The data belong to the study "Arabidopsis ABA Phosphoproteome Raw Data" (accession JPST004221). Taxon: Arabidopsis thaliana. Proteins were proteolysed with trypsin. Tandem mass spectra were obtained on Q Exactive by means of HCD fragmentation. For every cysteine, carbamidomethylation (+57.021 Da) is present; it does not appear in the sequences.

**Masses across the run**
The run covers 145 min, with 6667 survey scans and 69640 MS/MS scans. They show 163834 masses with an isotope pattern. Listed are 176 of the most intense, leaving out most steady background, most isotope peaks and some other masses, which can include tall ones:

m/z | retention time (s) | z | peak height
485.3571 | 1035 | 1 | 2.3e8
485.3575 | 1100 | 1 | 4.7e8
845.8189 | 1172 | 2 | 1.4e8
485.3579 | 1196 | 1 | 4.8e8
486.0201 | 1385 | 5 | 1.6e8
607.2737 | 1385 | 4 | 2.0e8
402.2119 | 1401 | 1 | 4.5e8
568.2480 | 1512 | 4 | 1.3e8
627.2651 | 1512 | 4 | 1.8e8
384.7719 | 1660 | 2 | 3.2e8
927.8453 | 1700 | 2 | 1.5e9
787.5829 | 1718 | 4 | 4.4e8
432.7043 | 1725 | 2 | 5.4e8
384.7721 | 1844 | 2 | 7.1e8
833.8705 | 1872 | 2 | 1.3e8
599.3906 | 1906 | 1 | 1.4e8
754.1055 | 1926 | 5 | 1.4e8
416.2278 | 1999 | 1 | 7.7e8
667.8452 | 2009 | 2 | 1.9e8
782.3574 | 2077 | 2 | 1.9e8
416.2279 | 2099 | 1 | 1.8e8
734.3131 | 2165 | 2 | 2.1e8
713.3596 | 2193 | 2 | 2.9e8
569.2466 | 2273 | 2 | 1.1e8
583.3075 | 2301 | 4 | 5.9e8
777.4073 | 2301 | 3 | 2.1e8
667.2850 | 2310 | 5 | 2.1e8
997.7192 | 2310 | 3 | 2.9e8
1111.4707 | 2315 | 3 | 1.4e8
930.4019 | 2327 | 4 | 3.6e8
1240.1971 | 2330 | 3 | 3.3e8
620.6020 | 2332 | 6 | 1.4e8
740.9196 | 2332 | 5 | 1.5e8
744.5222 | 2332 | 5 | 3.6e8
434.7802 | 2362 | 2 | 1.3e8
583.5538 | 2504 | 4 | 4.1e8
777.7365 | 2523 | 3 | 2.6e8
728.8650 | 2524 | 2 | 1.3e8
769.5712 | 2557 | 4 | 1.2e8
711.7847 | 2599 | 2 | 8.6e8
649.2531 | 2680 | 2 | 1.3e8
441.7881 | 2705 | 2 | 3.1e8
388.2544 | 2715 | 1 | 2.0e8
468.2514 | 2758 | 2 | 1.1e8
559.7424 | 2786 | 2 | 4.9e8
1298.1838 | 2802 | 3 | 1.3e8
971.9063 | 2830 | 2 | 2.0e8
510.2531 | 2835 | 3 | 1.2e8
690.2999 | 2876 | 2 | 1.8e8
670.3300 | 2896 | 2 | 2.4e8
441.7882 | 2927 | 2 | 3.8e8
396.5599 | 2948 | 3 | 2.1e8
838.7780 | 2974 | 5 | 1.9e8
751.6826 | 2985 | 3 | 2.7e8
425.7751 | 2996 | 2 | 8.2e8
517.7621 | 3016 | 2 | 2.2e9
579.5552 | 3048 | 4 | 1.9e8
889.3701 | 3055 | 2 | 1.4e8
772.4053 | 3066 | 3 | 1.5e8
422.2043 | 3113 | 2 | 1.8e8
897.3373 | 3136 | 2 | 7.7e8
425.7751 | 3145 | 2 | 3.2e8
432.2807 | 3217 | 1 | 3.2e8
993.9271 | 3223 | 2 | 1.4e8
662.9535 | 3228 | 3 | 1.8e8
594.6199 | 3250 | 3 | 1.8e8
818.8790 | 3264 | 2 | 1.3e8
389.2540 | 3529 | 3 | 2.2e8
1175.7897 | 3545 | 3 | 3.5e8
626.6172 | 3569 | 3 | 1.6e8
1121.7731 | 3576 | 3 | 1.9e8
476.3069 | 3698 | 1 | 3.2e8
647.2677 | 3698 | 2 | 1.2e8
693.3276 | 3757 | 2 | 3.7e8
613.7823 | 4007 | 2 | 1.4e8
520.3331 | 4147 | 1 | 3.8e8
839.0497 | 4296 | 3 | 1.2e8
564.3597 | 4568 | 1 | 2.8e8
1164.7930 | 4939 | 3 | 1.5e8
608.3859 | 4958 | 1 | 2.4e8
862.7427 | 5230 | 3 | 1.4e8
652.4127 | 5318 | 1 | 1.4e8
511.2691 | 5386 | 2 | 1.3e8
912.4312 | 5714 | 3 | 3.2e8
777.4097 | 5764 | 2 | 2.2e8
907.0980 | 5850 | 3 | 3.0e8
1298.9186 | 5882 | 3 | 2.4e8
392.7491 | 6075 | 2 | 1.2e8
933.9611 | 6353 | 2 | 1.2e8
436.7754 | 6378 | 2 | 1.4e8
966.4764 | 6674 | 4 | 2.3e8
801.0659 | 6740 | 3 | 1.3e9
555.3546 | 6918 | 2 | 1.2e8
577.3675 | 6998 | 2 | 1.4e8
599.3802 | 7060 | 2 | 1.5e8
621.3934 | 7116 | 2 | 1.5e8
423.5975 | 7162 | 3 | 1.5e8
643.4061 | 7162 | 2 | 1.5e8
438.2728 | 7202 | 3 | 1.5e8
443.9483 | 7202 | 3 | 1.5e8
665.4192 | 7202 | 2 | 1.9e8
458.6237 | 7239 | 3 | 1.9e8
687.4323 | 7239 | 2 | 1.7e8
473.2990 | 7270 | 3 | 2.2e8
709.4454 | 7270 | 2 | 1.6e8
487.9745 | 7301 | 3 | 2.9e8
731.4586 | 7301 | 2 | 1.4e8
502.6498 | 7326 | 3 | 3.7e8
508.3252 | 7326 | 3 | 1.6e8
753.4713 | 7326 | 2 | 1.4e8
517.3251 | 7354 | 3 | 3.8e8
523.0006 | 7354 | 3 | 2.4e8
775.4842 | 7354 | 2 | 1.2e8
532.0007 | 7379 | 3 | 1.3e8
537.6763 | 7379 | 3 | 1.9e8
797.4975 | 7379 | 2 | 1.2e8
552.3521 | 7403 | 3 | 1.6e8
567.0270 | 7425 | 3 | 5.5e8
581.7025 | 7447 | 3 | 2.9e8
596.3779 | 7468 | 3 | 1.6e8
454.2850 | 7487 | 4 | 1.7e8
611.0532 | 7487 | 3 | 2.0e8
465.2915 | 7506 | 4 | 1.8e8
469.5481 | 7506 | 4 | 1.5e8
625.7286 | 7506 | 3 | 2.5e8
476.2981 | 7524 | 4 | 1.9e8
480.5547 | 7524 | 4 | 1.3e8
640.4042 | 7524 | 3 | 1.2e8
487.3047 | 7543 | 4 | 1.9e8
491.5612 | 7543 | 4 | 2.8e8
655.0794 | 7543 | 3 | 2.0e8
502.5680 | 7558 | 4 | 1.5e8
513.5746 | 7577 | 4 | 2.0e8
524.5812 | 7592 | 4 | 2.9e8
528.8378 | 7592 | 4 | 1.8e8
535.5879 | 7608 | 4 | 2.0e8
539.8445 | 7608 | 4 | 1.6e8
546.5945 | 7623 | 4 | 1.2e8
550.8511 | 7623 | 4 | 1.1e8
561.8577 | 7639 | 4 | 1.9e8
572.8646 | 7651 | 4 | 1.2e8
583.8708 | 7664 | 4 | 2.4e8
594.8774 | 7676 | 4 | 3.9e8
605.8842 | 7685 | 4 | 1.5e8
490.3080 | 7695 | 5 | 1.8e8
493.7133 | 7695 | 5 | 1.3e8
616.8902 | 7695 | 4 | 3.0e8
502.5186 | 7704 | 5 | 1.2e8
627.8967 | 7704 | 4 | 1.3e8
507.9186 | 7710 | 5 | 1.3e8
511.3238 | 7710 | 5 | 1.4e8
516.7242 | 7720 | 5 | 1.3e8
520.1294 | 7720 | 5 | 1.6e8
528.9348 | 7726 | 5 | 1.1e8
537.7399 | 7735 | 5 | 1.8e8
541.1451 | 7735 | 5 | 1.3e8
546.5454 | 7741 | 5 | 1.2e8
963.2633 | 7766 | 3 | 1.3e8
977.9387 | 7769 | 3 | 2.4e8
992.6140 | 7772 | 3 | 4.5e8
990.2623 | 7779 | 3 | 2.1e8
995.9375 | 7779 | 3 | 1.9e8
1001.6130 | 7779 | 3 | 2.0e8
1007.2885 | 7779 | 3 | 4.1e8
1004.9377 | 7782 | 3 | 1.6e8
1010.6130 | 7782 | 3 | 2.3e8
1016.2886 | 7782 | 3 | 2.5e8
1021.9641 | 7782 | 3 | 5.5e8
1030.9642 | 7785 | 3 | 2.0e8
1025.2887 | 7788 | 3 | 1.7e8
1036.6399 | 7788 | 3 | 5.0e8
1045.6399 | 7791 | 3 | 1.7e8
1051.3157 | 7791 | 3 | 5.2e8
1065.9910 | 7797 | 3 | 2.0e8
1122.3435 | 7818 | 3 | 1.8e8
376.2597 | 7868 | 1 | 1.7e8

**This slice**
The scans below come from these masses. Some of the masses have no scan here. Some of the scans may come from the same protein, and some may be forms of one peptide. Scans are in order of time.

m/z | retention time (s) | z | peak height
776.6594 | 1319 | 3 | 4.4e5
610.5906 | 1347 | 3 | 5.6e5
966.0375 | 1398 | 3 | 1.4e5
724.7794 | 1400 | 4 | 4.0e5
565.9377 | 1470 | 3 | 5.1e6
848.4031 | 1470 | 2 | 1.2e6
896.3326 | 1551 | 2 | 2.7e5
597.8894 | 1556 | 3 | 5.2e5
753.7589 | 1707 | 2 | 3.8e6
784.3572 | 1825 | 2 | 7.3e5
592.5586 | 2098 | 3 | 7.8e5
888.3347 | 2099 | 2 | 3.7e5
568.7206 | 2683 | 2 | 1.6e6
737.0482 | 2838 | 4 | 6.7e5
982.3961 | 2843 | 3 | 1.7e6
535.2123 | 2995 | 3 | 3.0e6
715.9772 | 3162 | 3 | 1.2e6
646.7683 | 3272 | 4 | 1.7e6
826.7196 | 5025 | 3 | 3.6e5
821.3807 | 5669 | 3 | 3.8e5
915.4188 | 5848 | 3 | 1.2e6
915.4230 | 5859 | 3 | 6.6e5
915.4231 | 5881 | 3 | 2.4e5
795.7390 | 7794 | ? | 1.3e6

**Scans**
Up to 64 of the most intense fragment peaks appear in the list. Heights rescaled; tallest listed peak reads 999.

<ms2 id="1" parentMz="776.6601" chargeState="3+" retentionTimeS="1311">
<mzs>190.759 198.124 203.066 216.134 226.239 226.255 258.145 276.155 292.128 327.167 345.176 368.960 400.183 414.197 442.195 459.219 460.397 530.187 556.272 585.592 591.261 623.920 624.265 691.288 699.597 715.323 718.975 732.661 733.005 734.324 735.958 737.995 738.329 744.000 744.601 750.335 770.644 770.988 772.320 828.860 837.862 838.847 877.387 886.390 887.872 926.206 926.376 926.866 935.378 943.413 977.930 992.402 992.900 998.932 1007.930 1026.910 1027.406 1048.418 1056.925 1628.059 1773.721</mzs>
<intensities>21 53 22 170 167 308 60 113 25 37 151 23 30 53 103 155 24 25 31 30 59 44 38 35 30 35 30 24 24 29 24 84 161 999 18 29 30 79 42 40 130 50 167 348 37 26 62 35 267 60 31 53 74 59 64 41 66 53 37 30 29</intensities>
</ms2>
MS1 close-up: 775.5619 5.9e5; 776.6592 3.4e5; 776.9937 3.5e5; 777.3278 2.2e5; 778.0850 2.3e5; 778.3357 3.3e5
Plausible peptides:
#1 SKENPPSSSS[Phospho]VERGDANDDEK, probability 0.30
#2 SKENPPSSS[Phospho]SVERGDANDDEK, probability 0.25
#3 SKENPPS[Phospho]SSSVERGDANDDEK, probability 0.20
#4 SKENPPSS[Phospho]SSVERGDANDDEK, probability 0.15
The fragments leave the site open.
Fragment annotation (first sequence):
y2	276.155
y6	691.288
y17^2	935.378
y18^2	992.402
y19^2	1056.925
b2	216.134
b3	345.176
b4	459.219
b5	556.272
b6^2	327.167
b8^2	414.197
b19^2	1026.910
y2-18	258.145
y16-98^2	837.862
y17-98^2	886.390
y17-18^2	926.376
y17-17^2	926.866
y18-98^2	943.413
y19-98^2	1007.930
b2-18	198.124
b4-17	442.195
b19-98^2	977.930
precursor-98^3	744.000
precursor-17^3	770.988
y18^2 isotope	992.900
b19^2 isotope	1027.406

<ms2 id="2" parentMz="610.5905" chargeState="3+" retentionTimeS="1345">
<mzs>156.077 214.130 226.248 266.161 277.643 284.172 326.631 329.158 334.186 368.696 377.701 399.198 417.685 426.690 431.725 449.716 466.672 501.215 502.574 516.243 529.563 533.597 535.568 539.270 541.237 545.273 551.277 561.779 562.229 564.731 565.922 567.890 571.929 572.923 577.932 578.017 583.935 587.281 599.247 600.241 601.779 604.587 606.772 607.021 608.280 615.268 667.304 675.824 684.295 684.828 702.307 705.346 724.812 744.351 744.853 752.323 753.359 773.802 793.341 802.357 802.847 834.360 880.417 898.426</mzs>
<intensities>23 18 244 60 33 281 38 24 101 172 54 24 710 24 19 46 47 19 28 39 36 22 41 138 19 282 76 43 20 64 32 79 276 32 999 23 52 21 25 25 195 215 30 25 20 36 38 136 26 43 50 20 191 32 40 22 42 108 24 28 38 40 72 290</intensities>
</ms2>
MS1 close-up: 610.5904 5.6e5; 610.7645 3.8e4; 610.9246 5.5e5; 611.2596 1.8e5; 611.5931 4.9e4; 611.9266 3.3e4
Plausible peptides:
#1 RGDRS[Phospho]LS[Phospho]PVSSEDHK, probability 0.99
Fragment annotation:
y2	284.172
y3	399.198
y5	615.268
y6	702.307
y8	898.426
y8^2	449.716
b2	214.130
b3	329.158
b5^2	326.631
b7^2	466.672
b9^2	564.731
b13^2	773.802
y2-18	266.161
y6-18	684.295
y8-18	880.417
b3-18^2	156.077
b5-98^2	277.643
b6-98^2	334.186
b7-98	834.360
b7-98^2	417.685
b10-18^2	599.247
b12-98^2	667.304
b13-98^2	724.812
b14-98^2	793.341
precursor-98^3	577.932
precursor-18^3	604.587

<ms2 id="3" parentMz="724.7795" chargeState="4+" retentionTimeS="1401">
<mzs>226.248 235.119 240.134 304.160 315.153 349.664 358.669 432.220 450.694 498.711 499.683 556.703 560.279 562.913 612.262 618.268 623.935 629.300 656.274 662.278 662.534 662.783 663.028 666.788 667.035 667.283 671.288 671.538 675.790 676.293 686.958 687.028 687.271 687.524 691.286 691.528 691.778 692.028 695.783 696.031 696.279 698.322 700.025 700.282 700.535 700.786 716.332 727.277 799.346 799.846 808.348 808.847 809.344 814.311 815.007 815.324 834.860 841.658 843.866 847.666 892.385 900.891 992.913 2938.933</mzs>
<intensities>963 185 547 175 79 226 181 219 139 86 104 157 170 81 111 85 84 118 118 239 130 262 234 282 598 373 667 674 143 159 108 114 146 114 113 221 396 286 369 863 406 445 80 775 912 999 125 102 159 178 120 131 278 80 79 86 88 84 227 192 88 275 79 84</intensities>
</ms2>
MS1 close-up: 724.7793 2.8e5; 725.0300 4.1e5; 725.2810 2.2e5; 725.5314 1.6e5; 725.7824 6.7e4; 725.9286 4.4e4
Plausible peptides:
#1 EKPHSDYEKVDDGDANS[Phospho]DSS[Phospho]QQER, probability 0.90
Fragment annotation:
y2	304.160
y3	432.220
y4	560.279
y5	727.277
y6	814.311
b14^2	808.348
b15^2	843.866
b15^3	562.913
b16^2	900.891
y5-98	629.300
y5-98^2	315.153
y6-98	716.332
y6-98^2	358.669
y8-98^2	499.683
y9-98^2	556.703
b2-18	240.134
b14-18^2	799.346
b15-18^2	834.860
b18-98^2	992.913
precursor-98^4	700.282
precursor-98^4 isotope	700.535
precursor-98^4 2nd isotope	700.786
b14-18^2 isotope	799.846
b14^2 isotope	808.847

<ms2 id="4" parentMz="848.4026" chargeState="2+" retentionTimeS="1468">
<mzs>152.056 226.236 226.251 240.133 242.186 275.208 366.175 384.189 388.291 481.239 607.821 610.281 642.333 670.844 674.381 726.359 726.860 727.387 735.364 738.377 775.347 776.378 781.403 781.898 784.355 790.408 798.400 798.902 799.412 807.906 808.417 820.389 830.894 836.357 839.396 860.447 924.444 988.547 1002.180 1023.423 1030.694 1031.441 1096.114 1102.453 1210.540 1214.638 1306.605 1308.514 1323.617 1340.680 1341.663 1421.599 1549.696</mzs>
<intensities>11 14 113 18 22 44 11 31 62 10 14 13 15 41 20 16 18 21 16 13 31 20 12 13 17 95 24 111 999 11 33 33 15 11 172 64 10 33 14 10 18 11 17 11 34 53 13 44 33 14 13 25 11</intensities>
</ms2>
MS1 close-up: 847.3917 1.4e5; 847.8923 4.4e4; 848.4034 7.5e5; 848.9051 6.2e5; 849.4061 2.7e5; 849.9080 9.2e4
Plausible peptides:
#1 GSLGS[Phospho]PEKGENGDLKK, probability 0.99
Fragment annotation:
y2	275.208
y3	388.291
y6	674.381
y8	860.447
y9	988.547
y11	1214.638
y11^2	607.821
y14^2	776.378
b8	836.357
b13	1308.514
b14	1421.599
b15	1549.696
b15^2	775.347
y12-98^2	642.333
y13-98	1340.680
y13-98^2	670.844
y14-98^2	727.387
b3-18	240.133
b5-98	384.189
b6-98	481.239
b7-98	610.281
b8-98	738.377
b10-98	924.444
b13-98	1210.540
b14-98	1323.617
b15-98^2	726.359
precursor-98^2	799.412
precursor-18^2	839.396
internal LK	242.186
b15-98^2 isotope	726.860

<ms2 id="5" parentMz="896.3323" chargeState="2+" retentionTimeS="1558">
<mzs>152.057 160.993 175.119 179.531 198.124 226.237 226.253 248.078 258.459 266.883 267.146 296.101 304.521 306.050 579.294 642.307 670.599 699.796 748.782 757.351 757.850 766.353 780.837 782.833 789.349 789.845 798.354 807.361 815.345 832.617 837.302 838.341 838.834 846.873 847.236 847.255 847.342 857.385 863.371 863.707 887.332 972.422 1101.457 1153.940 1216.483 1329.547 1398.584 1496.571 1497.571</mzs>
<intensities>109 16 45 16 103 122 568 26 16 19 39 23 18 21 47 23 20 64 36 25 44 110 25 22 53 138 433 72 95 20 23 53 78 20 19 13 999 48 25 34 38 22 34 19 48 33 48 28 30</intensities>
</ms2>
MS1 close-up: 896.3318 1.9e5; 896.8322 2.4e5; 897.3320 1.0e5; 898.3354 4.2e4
Plausible peptides:
#1 S[Phospho]KS[Phospho]LDEDYDM[Oxidation]KER, probability 0.99
Fragment annotation:
y1	175.119
y4	579.294
y6	857.385
y7	972.422
y8	1101.457
y9	1216.483
y10	1329.547
y11	1496.571
y11^2	748.782
b2	296.101
y11-98	1398.584
y11-98^2	699.796
b2-98	198.124
b7-98	837.302
precursor-98^2	847.342
precursor-18^2	887.332
y11 isotope	1497.571

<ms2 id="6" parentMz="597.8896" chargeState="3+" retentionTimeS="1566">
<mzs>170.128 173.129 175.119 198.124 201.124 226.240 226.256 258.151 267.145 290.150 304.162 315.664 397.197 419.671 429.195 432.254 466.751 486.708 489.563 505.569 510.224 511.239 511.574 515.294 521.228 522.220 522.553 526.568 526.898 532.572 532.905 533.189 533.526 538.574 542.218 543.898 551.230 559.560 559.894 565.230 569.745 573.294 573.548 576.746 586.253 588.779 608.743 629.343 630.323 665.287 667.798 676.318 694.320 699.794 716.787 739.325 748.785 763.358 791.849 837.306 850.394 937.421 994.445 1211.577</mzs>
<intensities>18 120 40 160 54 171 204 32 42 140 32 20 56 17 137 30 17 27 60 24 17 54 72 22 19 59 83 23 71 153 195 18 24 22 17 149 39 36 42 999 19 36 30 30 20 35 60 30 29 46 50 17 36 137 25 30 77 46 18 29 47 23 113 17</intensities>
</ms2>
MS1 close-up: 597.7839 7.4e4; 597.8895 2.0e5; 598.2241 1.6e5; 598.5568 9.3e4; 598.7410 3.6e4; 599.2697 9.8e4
Plausible peptides:
#1 S[Phospho]KS[Phospho]LDEDYDM[Oxidation]KER, probability 0.99
Fragment annotation:
y1	175.119
y2	304.162
y3	432.254
y4^2	290.150
y5	694.320
y6^2	429.195
y7^2	486.708
y8^2	551.230
y9^2	608.743
y10^2	665.287
y11^2	748.785
y4-64	515.294
y4-64^2	258.151
y5-64	630.323
y6-64^2	397.197
y9-64^2	576.746
y11-98^2	699.794
y11-64^2	716.787
b2-98	198.124
b7-98	837.306
precursor-98^3	565.230

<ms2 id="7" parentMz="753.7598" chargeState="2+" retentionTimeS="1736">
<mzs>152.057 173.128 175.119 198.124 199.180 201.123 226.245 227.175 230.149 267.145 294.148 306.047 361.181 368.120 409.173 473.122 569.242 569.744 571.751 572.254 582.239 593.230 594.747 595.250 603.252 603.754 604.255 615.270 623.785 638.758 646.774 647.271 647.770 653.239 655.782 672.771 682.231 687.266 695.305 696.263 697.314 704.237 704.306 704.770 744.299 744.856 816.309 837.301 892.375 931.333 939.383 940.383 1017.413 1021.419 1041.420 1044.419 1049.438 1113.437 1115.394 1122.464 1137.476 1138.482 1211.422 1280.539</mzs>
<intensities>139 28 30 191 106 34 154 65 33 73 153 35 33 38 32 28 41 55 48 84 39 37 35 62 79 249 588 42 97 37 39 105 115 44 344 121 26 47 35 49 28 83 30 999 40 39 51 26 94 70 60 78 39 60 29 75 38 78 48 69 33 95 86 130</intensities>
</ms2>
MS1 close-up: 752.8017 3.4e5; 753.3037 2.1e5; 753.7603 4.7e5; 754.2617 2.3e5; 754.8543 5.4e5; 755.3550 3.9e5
Against scan 5, the neutral mass is about 285.14 Da lighter. Shifted by that mass: that scan's y4 to 294.148 (y2 here), y7 to 687.266 (y5 here), y8 to 816.309 (y6 here), y9 to 931.333 (y7 here), y10 to 1044.419 (y8 here).
Plausible peptides:
#1 S[Phospho]KS[Phospho]LDEDYDM[Oxidation]K, probability 0.99
Fragment annotation:
y2	294.148
y3	409.173
y5	687.266
y6	816.309
y7	931.333
y8	1044.419
y9	1211.422
y2-64	230.149
y9-98	1113.437
b2-98	198.124
b5-98	593.230
b7-98	837.301
b9-98	1115.394
precursor-98^2	704.770

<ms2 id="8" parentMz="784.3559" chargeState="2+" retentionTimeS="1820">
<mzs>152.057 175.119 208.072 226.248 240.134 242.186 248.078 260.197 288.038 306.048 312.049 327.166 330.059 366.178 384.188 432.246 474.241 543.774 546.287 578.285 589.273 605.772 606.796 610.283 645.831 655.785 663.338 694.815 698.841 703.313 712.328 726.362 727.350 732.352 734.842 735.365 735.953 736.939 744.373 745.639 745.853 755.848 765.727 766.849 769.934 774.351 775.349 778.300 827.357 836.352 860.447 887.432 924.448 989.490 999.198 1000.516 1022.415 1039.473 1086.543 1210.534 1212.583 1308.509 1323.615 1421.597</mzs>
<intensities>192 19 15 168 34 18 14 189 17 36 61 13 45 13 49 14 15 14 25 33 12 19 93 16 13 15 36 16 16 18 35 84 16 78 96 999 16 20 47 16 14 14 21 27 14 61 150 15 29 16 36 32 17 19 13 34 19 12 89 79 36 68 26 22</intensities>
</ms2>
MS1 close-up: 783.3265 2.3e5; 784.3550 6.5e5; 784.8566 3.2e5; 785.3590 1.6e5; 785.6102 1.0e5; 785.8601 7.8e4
Compared with scan 4, this peptide measures about 128.09 Da lighter. Recurring here: scan 4's b8, b13 and b14. Moved by the same mass: that scan's y3 to 260.197 (y2 here), y6 to 546.287 (y5 here), y8 to 732.352 (y7 here), y9 to 860.447 (y8 here), y11 to 1086.543 (y10 here).
Plausible peptides:
#1 GSLGS[Phospho]PEKGENGDLK, probability 0.99
Fragment annotation:
y2	260.197
y4	432.246
y5	546.287
y7	732.352
y8	860.447
y9	989.490
y10	1086.543
y10^2	543.774
y12^2	655.785
y13^2	712.328
y14^2	755.848
b8	836.352
b10	1022.415
b13	1308.509
b14	1421.597
y2-18	242.186
y11-98^2	578.285
y12-98	1212.583
y12-98^2	606.796
y13-98^2	663.338
b3-18	240.134
b5-98	384.188
b7-98	610.283
b10-98	924.448
b13-98	1210.534
b13-98^2	605.772
b14-98	1323.615
precursor-98^2	735.365
precursor-18^2	775.349

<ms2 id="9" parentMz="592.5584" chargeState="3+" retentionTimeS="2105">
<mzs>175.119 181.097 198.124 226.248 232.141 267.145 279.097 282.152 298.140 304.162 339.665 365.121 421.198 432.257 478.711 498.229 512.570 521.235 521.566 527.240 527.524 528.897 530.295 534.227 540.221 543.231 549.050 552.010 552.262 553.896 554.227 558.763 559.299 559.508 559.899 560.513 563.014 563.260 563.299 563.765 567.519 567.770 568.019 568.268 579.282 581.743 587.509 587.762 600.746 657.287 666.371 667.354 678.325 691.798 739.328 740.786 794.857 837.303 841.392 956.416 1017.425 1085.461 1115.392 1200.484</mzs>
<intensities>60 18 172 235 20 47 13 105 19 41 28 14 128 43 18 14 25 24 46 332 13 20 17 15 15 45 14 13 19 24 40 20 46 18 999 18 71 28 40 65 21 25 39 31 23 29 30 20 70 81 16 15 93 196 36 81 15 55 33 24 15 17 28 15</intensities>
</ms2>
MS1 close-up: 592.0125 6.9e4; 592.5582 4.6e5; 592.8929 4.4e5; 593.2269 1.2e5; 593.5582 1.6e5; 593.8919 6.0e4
Against scan 6, the neutral mass is about 15.99 Da lighter. The peaks in common include scan 6's y1, y2 and y3. Moved by the same mass, divided by the ion's charge: that scan's y4^2 to 282.152, y5 to 678.325, y6^2 to 421.198, y7^2 to 478.711, y8^2 to 543.231.
Plausible peptides:
#1 S[Phospho]KS[Phospho]LDEDYDMKER, probability 0.99
Fragment annotation:
y1	175.119
y2	304.162
y3	432.257
y4	563.299
y4^2	282.152
y5	678.325
y5^2	339.665
y6	841.392
y6^2	421.198
y7	956.416
y7^2	478.711
y8	1085.461
y8^2	543.231
y9	1200.484
y9^2	600.746
y10^2	657.287
y11^2	740.786
y8-18^2	534.227
y11-98^2	691.798
b2-98	198.124
b3-98	365.121
b7-98	837.303
b9-98	1115.392
precursor-98^3	559.899
internal DY	279.097

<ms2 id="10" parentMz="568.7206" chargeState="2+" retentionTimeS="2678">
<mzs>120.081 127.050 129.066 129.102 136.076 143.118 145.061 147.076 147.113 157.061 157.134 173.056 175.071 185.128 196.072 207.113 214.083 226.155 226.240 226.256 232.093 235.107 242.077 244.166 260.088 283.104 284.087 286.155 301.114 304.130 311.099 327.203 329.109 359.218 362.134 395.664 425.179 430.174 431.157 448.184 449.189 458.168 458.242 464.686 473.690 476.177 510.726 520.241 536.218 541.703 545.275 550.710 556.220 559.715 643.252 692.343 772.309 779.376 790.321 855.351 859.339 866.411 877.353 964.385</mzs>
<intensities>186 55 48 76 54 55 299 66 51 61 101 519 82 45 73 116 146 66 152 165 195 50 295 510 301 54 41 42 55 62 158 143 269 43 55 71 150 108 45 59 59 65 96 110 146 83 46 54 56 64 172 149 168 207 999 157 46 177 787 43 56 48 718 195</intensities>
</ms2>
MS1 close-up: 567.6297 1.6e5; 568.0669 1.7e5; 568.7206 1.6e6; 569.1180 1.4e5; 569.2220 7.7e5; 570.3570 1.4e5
Plausible peptides:
#1 DGSSFSMT[Phospho]PK, probability 0.99
Fragment annotation:
y1	147.113
y2	244.166
y3	425.179
y4	556.220
y5	643.252
y6	790.321
y6^2	395.664
y7	877.353
y8	964.385
b2	173.056
b3	260.088
y1-18	129.102
y2-18	226.155
y3-98	327.203
y4-98	458.242
y5-98	545.275
y6-98	692.343
y6-18	772.309
y7-98	779.376
y7-18	859.339
y7-18^2	430.174
y8-98	866.411
y8-18^2	473.690
b3-18	242.077
b4-18	329.109
b5-18	476.177
a2	145.061
a3	232.093
precursor-18^2	559.715
internal SS-28	147.076
internal SS-18	157.061
internal SS	175.071
internal SF-28	207.113
internal SF	235.107
F immonium	120.081

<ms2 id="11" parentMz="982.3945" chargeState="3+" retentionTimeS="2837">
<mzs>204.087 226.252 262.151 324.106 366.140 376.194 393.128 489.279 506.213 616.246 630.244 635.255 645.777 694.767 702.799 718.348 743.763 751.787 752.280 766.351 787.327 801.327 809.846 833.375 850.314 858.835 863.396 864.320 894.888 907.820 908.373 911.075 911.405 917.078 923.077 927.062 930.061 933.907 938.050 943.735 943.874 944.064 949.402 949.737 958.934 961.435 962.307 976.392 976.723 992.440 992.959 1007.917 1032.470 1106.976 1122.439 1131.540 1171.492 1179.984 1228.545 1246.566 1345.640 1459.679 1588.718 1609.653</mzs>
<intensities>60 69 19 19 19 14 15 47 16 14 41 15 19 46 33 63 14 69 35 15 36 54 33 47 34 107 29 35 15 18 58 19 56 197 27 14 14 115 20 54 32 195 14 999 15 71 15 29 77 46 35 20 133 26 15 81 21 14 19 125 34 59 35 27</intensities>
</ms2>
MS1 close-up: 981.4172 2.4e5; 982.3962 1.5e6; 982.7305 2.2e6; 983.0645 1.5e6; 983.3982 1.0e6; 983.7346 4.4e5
Plausible peptides:
#1 S[Phospho]RS[Phospho]LENDNGSHENVDVAQDNDLNSR, probability 0.99
Fragment annotation:
y2	262.151
y3	376.194
y4	489.279
y6	718.348
y7	833.375
y8	961.435
y9	1032.470
y10	1131.540
y11	1246.566
y12	1345.640
y13	1459.679
y14	1588.718
y15^2	863.396
y18^2	992.440
y20^2	1106.976
y21^2	1171.492
b2	324.106
b7	962.307
b14^2	850.314
b15^2	907.820
y11-18	1228.545
b3-98	393.128
b4-98	506.213
b5-98	635.255
b7-98	864.320
b11-98^2	630.244
b12-98^2	694.767
b13-98^2	751.787
b14-98^2	801.327
b15-98^2	858.835
b16-98^2	908.373
b18-98^2	1007.917
precursor-98^3	949.737
precursor-18^3	976.392
precursor-17^3	976.723

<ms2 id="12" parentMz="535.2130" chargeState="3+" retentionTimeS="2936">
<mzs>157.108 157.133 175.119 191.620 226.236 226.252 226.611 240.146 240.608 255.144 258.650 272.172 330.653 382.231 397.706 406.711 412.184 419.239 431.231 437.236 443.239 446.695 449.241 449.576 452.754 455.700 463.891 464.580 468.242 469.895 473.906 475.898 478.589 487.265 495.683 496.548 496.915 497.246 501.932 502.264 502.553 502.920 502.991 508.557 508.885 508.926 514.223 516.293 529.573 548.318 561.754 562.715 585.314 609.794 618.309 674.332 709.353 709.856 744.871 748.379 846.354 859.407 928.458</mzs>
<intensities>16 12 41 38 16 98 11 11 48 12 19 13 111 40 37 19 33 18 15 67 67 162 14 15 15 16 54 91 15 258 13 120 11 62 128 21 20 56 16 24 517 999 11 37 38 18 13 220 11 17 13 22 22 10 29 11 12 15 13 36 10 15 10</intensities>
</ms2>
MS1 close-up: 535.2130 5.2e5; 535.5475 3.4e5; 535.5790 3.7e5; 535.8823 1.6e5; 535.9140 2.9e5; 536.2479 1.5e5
Plausible peptides:
#1 RRS[Phospho]PT[Phospho]YS[Phospho]PPFR, probability 0.99
Fragment annotation:
y1	175.119
y3	419.239
y4	516.293
y4^2	258.650
y6	846.354
y8^2	562.715
b2^2	157.108
b3^2	240.608
y5-98	585.314
y6-98	748.379
b3-98	382.231
b3-98^2	191.620
b4-98^2	240.146
b5-98^2	330.653
b6-98^2	412.184
b7-98^2	495.683
precursor-98^3	502.553

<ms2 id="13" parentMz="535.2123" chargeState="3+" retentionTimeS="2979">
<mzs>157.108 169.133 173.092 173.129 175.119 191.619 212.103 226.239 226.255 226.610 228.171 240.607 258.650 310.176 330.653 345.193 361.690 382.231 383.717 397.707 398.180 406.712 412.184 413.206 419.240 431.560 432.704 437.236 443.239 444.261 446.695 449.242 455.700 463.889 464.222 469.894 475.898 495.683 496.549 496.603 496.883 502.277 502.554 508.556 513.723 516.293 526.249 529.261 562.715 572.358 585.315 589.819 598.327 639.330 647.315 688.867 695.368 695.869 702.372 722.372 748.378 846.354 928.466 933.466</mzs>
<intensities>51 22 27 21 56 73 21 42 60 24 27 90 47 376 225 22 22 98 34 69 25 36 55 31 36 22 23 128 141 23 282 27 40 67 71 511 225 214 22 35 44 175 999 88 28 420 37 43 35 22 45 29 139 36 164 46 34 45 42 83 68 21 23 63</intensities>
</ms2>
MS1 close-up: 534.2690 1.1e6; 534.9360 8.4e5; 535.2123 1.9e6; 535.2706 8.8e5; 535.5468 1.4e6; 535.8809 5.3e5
Same precursor as scan 12. Recurring here: scan 12's b2^2, b3^2, y1, y3, y4, y4^2, y6 and y8^2.
Plausible peptides:
#1 RRS[Phospho]PT[Phospho]YS[Phospho]PPFR, probability 0.99
Fragment annotation:
y1	175.119
y3	419.240
y4	516.293
y4^2	258.650
y6	846.354
y8^2	562.715
b2^2	157.108
b3^2	240.607
y5-98	585.315
y6-98	748.378
y8-98^2	513.723
b3-98	382.231
b3-98^2	191.619
b5-98^2	330.653
b6-98^2	412.184
b7-98^2	495.683
precursor-98^3	502.554

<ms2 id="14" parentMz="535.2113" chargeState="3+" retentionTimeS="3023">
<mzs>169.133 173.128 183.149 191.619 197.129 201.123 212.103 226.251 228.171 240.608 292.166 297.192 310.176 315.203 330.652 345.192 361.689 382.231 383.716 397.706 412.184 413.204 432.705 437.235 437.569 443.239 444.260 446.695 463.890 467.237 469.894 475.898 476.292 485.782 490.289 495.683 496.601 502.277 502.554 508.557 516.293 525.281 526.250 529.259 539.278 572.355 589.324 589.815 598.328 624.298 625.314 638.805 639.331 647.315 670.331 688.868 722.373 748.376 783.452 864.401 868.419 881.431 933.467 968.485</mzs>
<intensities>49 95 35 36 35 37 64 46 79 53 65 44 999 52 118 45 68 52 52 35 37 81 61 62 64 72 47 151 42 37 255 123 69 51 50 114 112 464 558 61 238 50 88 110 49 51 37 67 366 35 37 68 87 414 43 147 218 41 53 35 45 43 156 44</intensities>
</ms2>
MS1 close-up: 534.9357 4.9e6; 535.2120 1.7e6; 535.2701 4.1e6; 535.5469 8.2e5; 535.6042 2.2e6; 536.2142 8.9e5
Plausible peptides:
#1 RRS[Phospho]PT[Phospho]YS[Phospho]PPFR, probability 0.80
Fragment annotation:
y4	516.293
b3^2	240.608
y6-98	748.376
b3-98	382.231
b3-98^2	191.619
b5-98^2	330.652
b6-98^2	412.184
b7-98^2	495.683
precursor-98^3	502.554

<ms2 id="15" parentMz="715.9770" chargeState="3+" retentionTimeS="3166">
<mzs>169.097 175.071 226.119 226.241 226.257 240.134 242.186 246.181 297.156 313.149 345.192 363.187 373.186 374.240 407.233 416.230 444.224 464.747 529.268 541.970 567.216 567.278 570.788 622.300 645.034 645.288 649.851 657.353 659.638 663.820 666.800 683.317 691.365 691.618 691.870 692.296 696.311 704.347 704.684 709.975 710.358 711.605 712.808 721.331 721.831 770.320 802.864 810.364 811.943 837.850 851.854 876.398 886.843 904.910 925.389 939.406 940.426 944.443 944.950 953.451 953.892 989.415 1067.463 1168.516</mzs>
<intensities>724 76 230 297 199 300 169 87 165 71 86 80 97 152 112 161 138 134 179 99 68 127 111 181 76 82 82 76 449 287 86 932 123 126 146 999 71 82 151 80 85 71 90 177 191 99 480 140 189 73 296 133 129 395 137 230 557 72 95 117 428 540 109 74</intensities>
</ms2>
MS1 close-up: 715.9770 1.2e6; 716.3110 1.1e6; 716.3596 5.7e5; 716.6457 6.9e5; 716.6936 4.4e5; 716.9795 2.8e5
Plausible peptides:
#1 APAGFYDT[Phospho]ADEDRPADQVK, probability 0.99
Fragment annotation:
y2	246.181
y3	374.240
y6	657.353
y7^2	407.233
y8^2	464.747
y9^2	529.268
y11^2	622.300
y12^2	712.808
y13^2	770.320
y14^2	851.854
y15^2	925.389
y16^2	953.892
y17^2	989.415
y18^3	692.296
b2	169.097
b3	240.134
b4	297.156
b5	444.224
b16^2	886.843
y12-98^2	663.820
y13-98^2	721.331
y14-98^2	802.864
y16-98^2	904.910
y17-98^2	940.426
b9-98	876.398
b16-98^2	837.850
a5	416.230
precursor-98^3	683.317
precursor-18^3	709.975
internal PAG	226.119
internal PAGF	373.186
y13-98^2 isotope	721.831

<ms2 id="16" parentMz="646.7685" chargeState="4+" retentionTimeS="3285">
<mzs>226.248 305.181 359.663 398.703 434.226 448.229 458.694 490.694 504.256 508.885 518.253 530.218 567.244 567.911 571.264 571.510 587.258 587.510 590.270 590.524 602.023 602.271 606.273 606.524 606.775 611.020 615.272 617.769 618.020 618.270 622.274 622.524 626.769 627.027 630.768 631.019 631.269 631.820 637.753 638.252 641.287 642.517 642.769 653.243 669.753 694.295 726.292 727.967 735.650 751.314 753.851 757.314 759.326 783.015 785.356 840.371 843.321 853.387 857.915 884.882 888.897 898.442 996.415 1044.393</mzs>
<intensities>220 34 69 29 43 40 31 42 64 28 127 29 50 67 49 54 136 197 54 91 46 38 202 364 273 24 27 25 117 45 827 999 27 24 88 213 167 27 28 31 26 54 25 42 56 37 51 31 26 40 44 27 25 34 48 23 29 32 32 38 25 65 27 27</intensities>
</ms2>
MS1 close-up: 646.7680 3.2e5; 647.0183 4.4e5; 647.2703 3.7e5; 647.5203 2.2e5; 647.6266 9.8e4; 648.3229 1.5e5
Plausible peptides:
#1 GT[Phospho]PFRDELHINEDM[Oxidation]DM[Oxidation]HESAK, probability 0.90
Fragment annotation:
y3	305.181
y4	434.226
y6^2	359.663
y8^2	490.694
y11^2	669.753
y12^2	726.292
y13^3	530.218
y14^3	567.911
y19^4	587.258
b8	996.415
b9^2	567.244
y8-64^2	458.694
y11-64^2	637.753
y12-64^2	694.295
b7-98	785.356
b8-98	898.442
b9-98^2	518.253
b10-17^2	615.272
b11-98^2	631.820
b13-98^2	753.851
b15-98^2	884.882
precursor-98^4	622.274
precursor-64^4	630.768
precursor-17^4	642.517
y19^4 isotope	587.510
precursor-98^4 isotope	622.524
precursor-64^4 isotope	631.019
precursor-64^4 2nd isotope	631.269
y11-64^2 isotope	638.252
precursor-17^4 isotope	642.769

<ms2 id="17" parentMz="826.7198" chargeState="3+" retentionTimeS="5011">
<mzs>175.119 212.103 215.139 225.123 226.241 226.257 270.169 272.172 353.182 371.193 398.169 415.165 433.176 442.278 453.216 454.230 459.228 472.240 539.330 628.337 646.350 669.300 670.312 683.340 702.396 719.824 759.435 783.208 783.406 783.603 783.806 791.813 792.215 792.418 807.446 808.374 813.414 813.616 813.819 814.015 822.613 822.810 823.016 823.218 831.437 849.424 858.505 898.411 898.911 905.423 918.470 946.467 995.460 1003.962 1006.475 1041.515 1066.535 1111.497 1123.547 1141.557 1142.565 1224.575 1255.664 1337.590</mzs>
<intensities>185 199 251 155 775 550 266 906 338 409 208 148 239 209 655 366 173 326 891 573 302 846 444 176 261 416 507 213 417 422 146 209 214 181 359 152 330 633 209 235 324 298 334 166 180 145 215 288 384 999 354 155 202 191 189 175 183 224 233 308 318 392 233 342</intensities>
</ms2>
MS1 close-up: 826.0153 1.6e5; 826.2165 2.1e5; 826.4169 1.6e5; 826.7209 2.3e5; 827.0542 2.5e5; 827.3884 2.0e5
Plausible peptides:
#1 EIQTPNPM[Oxidation]LTPSM[Oxidation]TPGGAGLT[Phospho]PR, probability 0.98
Fragment annotation:
y1	175.119
y2	272.172
y8	808.374
y9	905.423
y9^2	453.216
y10	1006.475
y13	1337.590
y13^2	669.300
y14^2	719.824
y17^2	898.411
y19^2	1003.962
b3	371.193
b4	472.240
b6	683.340
b10	1141.557
y9-98	807.446
y12-98	1142.565
y17-98^2	849.424
b2-18	225.123
b3-18	353.182
b4-18	454.230
b10-18	1123.547
a2	215.139
internal PN	212.103
internal TPSM[Oxidation]	433.176
internal PM[Oxidation]LT	459.228
y17^2 isotope	898.911

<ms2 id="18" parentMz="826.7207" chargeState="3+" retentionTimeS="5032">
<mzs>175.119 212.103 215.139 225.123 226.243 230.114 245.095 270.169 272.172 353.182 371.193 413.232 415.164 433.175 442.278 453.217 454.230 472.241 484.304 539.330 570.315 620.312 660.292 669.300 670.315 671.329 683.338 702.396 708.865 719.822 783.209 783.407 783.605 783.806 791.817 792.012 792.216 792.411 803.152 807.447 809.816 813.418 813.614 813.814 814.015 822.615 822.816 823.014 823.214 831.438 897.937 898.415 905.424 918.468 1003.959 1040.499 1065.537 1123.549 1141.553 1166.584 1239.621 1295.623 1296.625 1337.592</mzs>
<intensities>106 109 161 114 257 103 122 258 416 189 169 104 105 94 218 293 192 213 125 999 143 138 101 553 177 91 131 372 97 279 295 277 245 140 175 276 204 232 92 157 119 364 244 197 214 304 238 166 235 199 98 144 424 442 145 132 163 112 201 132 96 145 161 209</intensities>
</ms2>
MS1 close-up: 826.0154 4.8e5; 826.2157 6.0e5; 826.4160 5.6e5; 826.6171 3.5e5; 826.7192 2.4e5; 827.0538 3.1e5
Same precursor as scan 17 and at about the same time. Shared peaks include scan 17's y2, y9, y9^2, y13, y13^2, y14^2, y17^2 and y19^2.
Plausible peptides:
#1 EIQTPNPM[Oxidation]LTPSM[Oxidation]TPGGAGLT[Phospho]PR, probability 0.90
Fragment annotation:
y1	175.119
y2	272.172
y9	905.424
y9^2	453.217
y13	1337.592
y13^2	669.300
y14^2	719.822
y17^2	898.415
y19^2	1003.959
b3	371.193
b4	472.241
b6	683.338
b9	1040.499
b10	1141.553
y9-98	807.447
y13-98	1239.621
y13-98^2	620.312
y13-18^2	660.292
b2-18	225.123
b3-18	353.182
b4-18	454.230
b10-18	1123.549
a2	215.139
internal PGG	212.103
internal TPSM[Oxidation]	433.175

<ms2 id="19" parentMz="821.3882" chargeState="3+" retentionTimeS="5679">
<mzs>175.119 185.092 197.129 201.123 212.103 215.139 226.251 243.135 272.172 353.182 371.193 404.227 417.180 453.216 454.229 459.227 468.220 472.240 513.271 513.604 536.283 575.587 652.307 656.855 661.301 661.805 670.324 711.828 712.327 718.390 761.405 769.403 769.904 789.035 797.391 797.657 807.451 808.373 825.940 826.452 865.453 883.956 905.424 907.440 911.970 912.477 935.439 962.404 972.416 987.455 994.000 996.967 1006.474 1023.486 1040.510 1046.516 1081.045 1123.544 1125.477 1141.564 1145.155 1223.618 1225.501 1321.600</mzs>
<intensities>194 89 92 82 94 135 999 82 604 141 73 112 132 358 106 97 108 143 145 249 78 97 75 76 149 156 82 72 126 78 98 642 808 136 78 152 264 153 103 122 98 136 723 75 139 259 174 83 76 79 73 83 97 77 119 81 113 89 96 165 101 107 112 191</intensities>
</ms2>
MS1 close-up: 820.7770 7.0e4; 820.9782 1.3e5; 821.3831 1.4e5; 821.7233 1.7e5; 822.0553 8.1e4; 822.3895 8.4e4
Compared with scan 17, this peptide measures about 15.99 Da lighter. Shared peaks include scan 17's b4, b10, y1, y2, y8, y9, y9^2 and y10. Moved by the same mass, divided by the ion's charge: scan 17's y13 to 1321.600, y13^2 to 661.301, y14^2 to 711.828.
Plausible peptides:
#1 EIQTPNPM[Oxidation]LTPSMTPGGAGLT[Phospho]PR, probability 0.90
Fragment annotation:
y1	175.119
y2	272.172
y8	808.373
y9	905.424
y9^2	453.216
y10	1006.474
y13	1321.600
y13^2	661.301
y14^2	711.828
b2	243.135
b3	371.193
b4	472.240
b9	1040.510
b10	1141.564
y9-98	807.451
y9-98^2	404.227
y13-98	1223.618
y19-17^2	987.455
b3-18	353.182
b4-18	454.229
b9-17	1023.486
b10-18	1123.544
a2	215.139
internal PGG	212.103
internal TPSM	417.180
internal PM[Oxidation]LT	459.227
internal PNPM[Oxidation]LT	670.324
y13^2 isotope	661.805

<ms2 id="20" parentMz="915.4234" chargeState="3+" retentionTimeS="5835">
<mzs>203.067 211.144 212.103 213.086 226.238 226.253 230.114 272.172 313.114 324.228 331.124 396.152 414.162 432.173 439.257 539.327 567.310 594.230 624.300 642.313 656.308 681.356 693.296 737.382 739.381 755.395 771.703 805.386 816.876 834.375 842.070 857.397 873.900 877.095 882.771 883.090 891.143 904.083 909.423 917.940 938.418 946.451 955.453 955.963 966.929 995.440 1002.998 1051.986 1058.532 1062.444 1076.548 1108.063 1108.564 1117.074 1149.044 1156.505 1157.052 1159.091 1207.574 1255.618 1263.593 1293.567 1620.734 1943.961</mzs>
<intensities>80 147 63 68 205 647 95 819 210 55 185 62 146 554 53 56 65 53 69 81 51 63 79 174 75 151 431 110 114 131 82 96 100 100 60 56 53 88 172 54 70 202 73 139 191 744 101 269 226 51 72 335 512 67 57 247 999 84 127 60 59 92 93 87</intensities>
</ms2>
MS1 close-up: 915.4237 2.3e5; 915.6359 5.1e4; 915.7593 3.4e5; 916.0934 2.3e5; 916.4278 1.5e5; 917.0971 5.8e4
Plausible peptides:
#1 DSQTPLLGGENPELHPSDFTGVT[Phospho]PR, probability 0.80
#2 DSQTPLLGGENPELHPSDFT[Phospho]GVTPR, probability 0.15
The fragments leave the site open.
Fragment annotation (first sequence):
y2	272.172
y7	857.397
y10	1156.505
y11	1293.567
y14^2	816.876
y15^2	873.900
y16^2	938.418
y17^2	966.929
y18^2	995.440
y19^2	1051.986
y21^2	1157.052
y22^2	1207.574
y22^3	805.386
b2	203.067
b3	331.124
b4	432.173
b6	642.313
b7	755.395
y6-17	693.296
y10-98	1058.532
y17-98^2	917.940
y18-98^2	946.451
y19-98^2	1002.998
y21-98^2	1108.063
b3-18	313.114
b4-18	414.162
b6-18	624.300
b7-18	737.382
precursor-98^3	882.771
precursor-18^3	909.423
internal PL	211.144
internal NP	212.103
internal QT	230.114
internal PLL	324.228
y21-98^2 isotope	1108.564

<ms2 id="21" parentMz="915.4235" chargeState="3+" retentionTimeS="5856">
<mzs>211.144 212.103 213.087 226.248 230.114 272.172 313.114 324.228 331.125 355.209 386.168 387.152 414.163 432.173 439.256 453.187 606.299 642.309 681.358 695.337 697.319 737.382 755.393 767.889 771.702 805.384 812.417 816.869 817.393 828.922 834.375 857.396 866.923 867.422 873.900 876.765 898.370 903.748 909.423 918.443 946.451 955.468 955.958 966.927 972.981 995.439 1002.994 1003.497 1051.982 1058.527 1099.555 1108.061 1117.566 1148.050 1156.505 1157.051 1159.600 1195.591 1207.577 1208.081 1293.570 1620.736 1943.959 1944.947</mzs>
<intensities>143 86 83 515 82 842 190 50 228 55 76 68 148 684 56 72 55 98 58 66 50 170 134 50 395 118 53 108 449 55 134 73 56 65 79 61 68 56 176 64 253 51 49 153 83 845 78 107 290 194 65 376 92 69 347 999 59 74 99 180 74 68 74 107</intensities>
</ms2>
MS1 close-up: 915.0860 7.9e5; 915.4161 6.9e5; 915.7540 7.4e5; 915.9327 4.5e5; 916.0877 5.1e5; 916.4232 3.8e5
Plausible peptides:
#1 DSQTPLLGGENPELHPSDFTGVT[Phospho]PR, probability 0.98
Fragment annotation:
y2	272.172
y3	453.187
y7	857.396
y10	1156.505
y11	1293.570
y14^2	816.869
y15^2	873.900
y17^2	966.927
y18^2	995.439
y19^2	1051.982
y21^2	1157.051
y22^2	1207.577
y22^3	805.384
b3	331.125
b4	432.173
b6	642.309
b7	755.393
b8	812.417
y3-98	355.209
y10-98	1058.527
y11-98	1195.591
y14-98^2	767.889
y18-98^2	946.451
y19-98^2	1002.994
y21-98^2	1108.061
y21-18^2	1148.050
b3-18	313.114
b4-18	414.163
b7-18	737.382
precursor-18^3	909.423
internal PL	211.144
internal NP	212.103
internal QT	230.114
internal PLL	324.228
y19-98^2 isotope	1003.497
y22^2 isotope	1208.081

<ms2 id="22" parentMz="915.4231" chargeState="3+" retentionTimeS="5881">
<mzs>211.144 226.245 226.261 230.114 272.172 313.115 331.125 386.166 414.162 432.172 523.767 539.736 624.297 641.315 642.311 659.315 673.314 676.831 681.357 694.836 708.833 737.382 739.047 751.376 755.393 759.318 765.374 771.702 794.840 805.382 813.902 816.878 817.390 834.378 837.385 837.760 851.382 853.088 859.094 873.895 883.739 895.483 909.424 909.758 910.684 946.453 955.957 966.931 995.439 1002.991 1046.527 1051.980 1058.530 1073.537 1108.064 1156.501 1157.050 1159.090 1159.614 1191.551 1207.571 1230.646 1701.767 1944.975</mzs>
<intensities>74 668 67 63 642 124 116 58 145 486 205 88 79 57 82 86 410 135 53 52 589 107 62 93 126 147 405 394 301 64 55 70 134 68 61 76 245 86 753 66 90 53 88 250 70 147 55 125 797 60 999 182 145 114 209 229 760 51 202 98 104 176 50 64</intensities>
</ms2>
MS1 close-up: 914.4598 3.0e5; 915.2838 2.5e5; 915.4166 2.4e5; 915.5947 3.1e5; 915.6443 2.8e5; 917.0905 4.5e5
Same precursor as scan 21 and at about the same time. Shared peaks include that scan's y14^2, y15^2, y17^2, y18^2, y19^2, y21^2, y22^2 and y22^3.
Plausible peptides:
#1 DSQTPLLGGENPELHPSDFTGVT[Phospho]PR, probability 0.50
#2 DSQTPLLGGENPELHPSDFT[Phospho]GVTPR, probability 0.25
#3 DSQTPLLGGENPELHPS[Phospho]DFTGVTPR, probability 0.10
The fragments leave the site open.
Fragment annotation (first sequence):
y2	272.172
y10	1156.501
y14^2	816.878
y15^2	873.895
y17^2	966.931
y18^2	995.439
y19^2	1051.980
y21^2	1157.050
y22^2	1207.571
y22^3	805.382
b3	331.125
b4	432.172
b6	642.311
b7	755.393
y10-98	1058.530
y18-98^2	946.453
y19-98^2	1002.991
y21-98^2	1108.064
b3-18	313.115
b4-18	414.162
b6-18	624.297
b7-18	737.382
precursor-18^3	909.424
internal PL	211.144
internal QT	230.114
precursor-18^3 isotope	909.758

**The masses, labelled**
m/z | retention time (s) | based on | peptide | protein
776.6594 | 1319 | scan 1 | SKENPPSSSS[Phospho]VERGDANDDEK (site uncertain) | hypothetical protein (A0A7G2ESJ9)
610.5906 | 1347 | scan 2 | RGDRS[Phospho]LS[Phospho]PVSSEDHK | hypothetical protein (A0A7G2ESJ9)
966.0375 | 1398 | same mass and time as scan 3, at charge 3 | EKPHSDYEKVDDGDANS[Phospho]DSS[Phospho]QQER | hypothetical protein (A0A7G2ESJ9)
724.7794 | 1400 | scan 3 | EKPHSDYEKVDDGDANS[Phospho]DSS[Phospho]QQER | hypothetical protein (A0A7G2ESJ9)
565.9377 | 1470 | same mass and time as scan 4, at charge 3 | GSLGS[Phospho]PEKGENGDLKK | hypothetical protein (A0A7G2ESJ9)
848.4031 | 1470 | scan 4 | GSLGS[Phospho]PEKGENGDLKK | hypothetical protein (A0A7G2ESJ9)
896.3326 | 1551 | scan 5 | S[Phospho]KS[Phospho]LDEDYDM[Oxidation]KER | hypothetical protein (A0A7G2ESJ9)
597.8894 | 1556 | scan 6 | S[Phospho]KS[Phospho]LDEDYDM[Oxidation]KER | hypothetical protein (A0A7G2ESJ9)
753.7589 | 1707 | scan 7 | S[Phospho]KS[Phospho]LDEDYDM[Oxidation]K | hypothetical protein (A0A7G2ESJ9)
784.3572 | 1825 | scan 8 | GSLGS[Phospho]PEKGENGDLK | hypothetical protein (A0A7G2ESJ9)
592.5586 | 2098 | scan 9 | S[Phospho]KS[Phospho]LDEDYDMKER | hypothetical protein (A0A7G2ESJ9)
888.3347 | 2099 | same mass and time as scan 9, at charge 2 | S[Phospho]KS[Phospho]LDEDYDMKER | hypothetical protein (A0A7G2ESJ9)
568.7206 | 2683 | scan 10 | DGSSFSMT[Phospho]PK | CDC5
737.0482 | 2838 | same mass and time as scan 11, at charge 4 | S[Phospho]RS[Phospho]LENDNGSHENVDVAQDNDLNSR | hypothetical protein (A0A7G2ESJ9)
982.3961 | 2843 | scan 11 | S[Phospho]RS[Phospho]LENDNGSHENVDVAQDNDLNSR | hypothetical protein (A0A7G2ESJ9)
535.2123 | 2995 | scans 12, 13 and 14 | RRS[Phospho]PT[Phospho]YS[Phospho]PPFR | hypothetical protein (A0A7G2ESJ9)
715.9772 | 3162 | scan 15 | APAGFYDT[Phospho]ADEDRPADQVK | CDC5
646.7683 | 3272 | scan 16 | GT[Phospho]PFRDELHINEDM[Oxidation]DM[Oxidation]HESAK | CDC5
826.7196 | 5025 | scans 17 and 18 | EIQTPNPM[Oxidation]LTPSM[Oxidation]TPGGAGLT[Phospho]PR | CDC5
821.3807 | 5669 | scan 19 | EIQTPNPM[Oxidation]LTPSMTPGGAGLT[Phospho]PR | CDC5
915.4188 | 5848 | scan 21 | DSQTPLLGGENPELHPSDFTGVT[Phospho]PR | CDC5
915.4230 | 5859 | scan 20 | DSQTPLLGGENPELHPSDFTGVT[Phospho]PR (site uncertain) | CDC5
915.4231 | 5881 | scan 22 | DSQTPLLGGENPELHPSDFTGVT[Phospho]PR (site uncertain) | CDC5
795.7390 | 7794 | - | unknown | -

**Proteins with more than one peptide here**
- Scans 1, 2, 3, 4, 5, 6, 7, 8, 9, 11, 12 and 13: 9 peptides of hypothetical protein (AT9943_LOCUS11890, A0A7G2ESJ9). These scans cover residues 737-752, 932-942, 1116-1140, 1146-1158, 1286-1300, 1313-1336 and 1356-1376 of its 1388 residues. Scan 14 may belong here too.
- Scans 10, 15, 16, 17, 18, 19, 20, 21 and 22: 5 peptides of Cell division cycle 5-like protein (CDC5, P92948). These scans cover residues 219-237, 377-401, 404-426 and 434-464 of its 844 residues.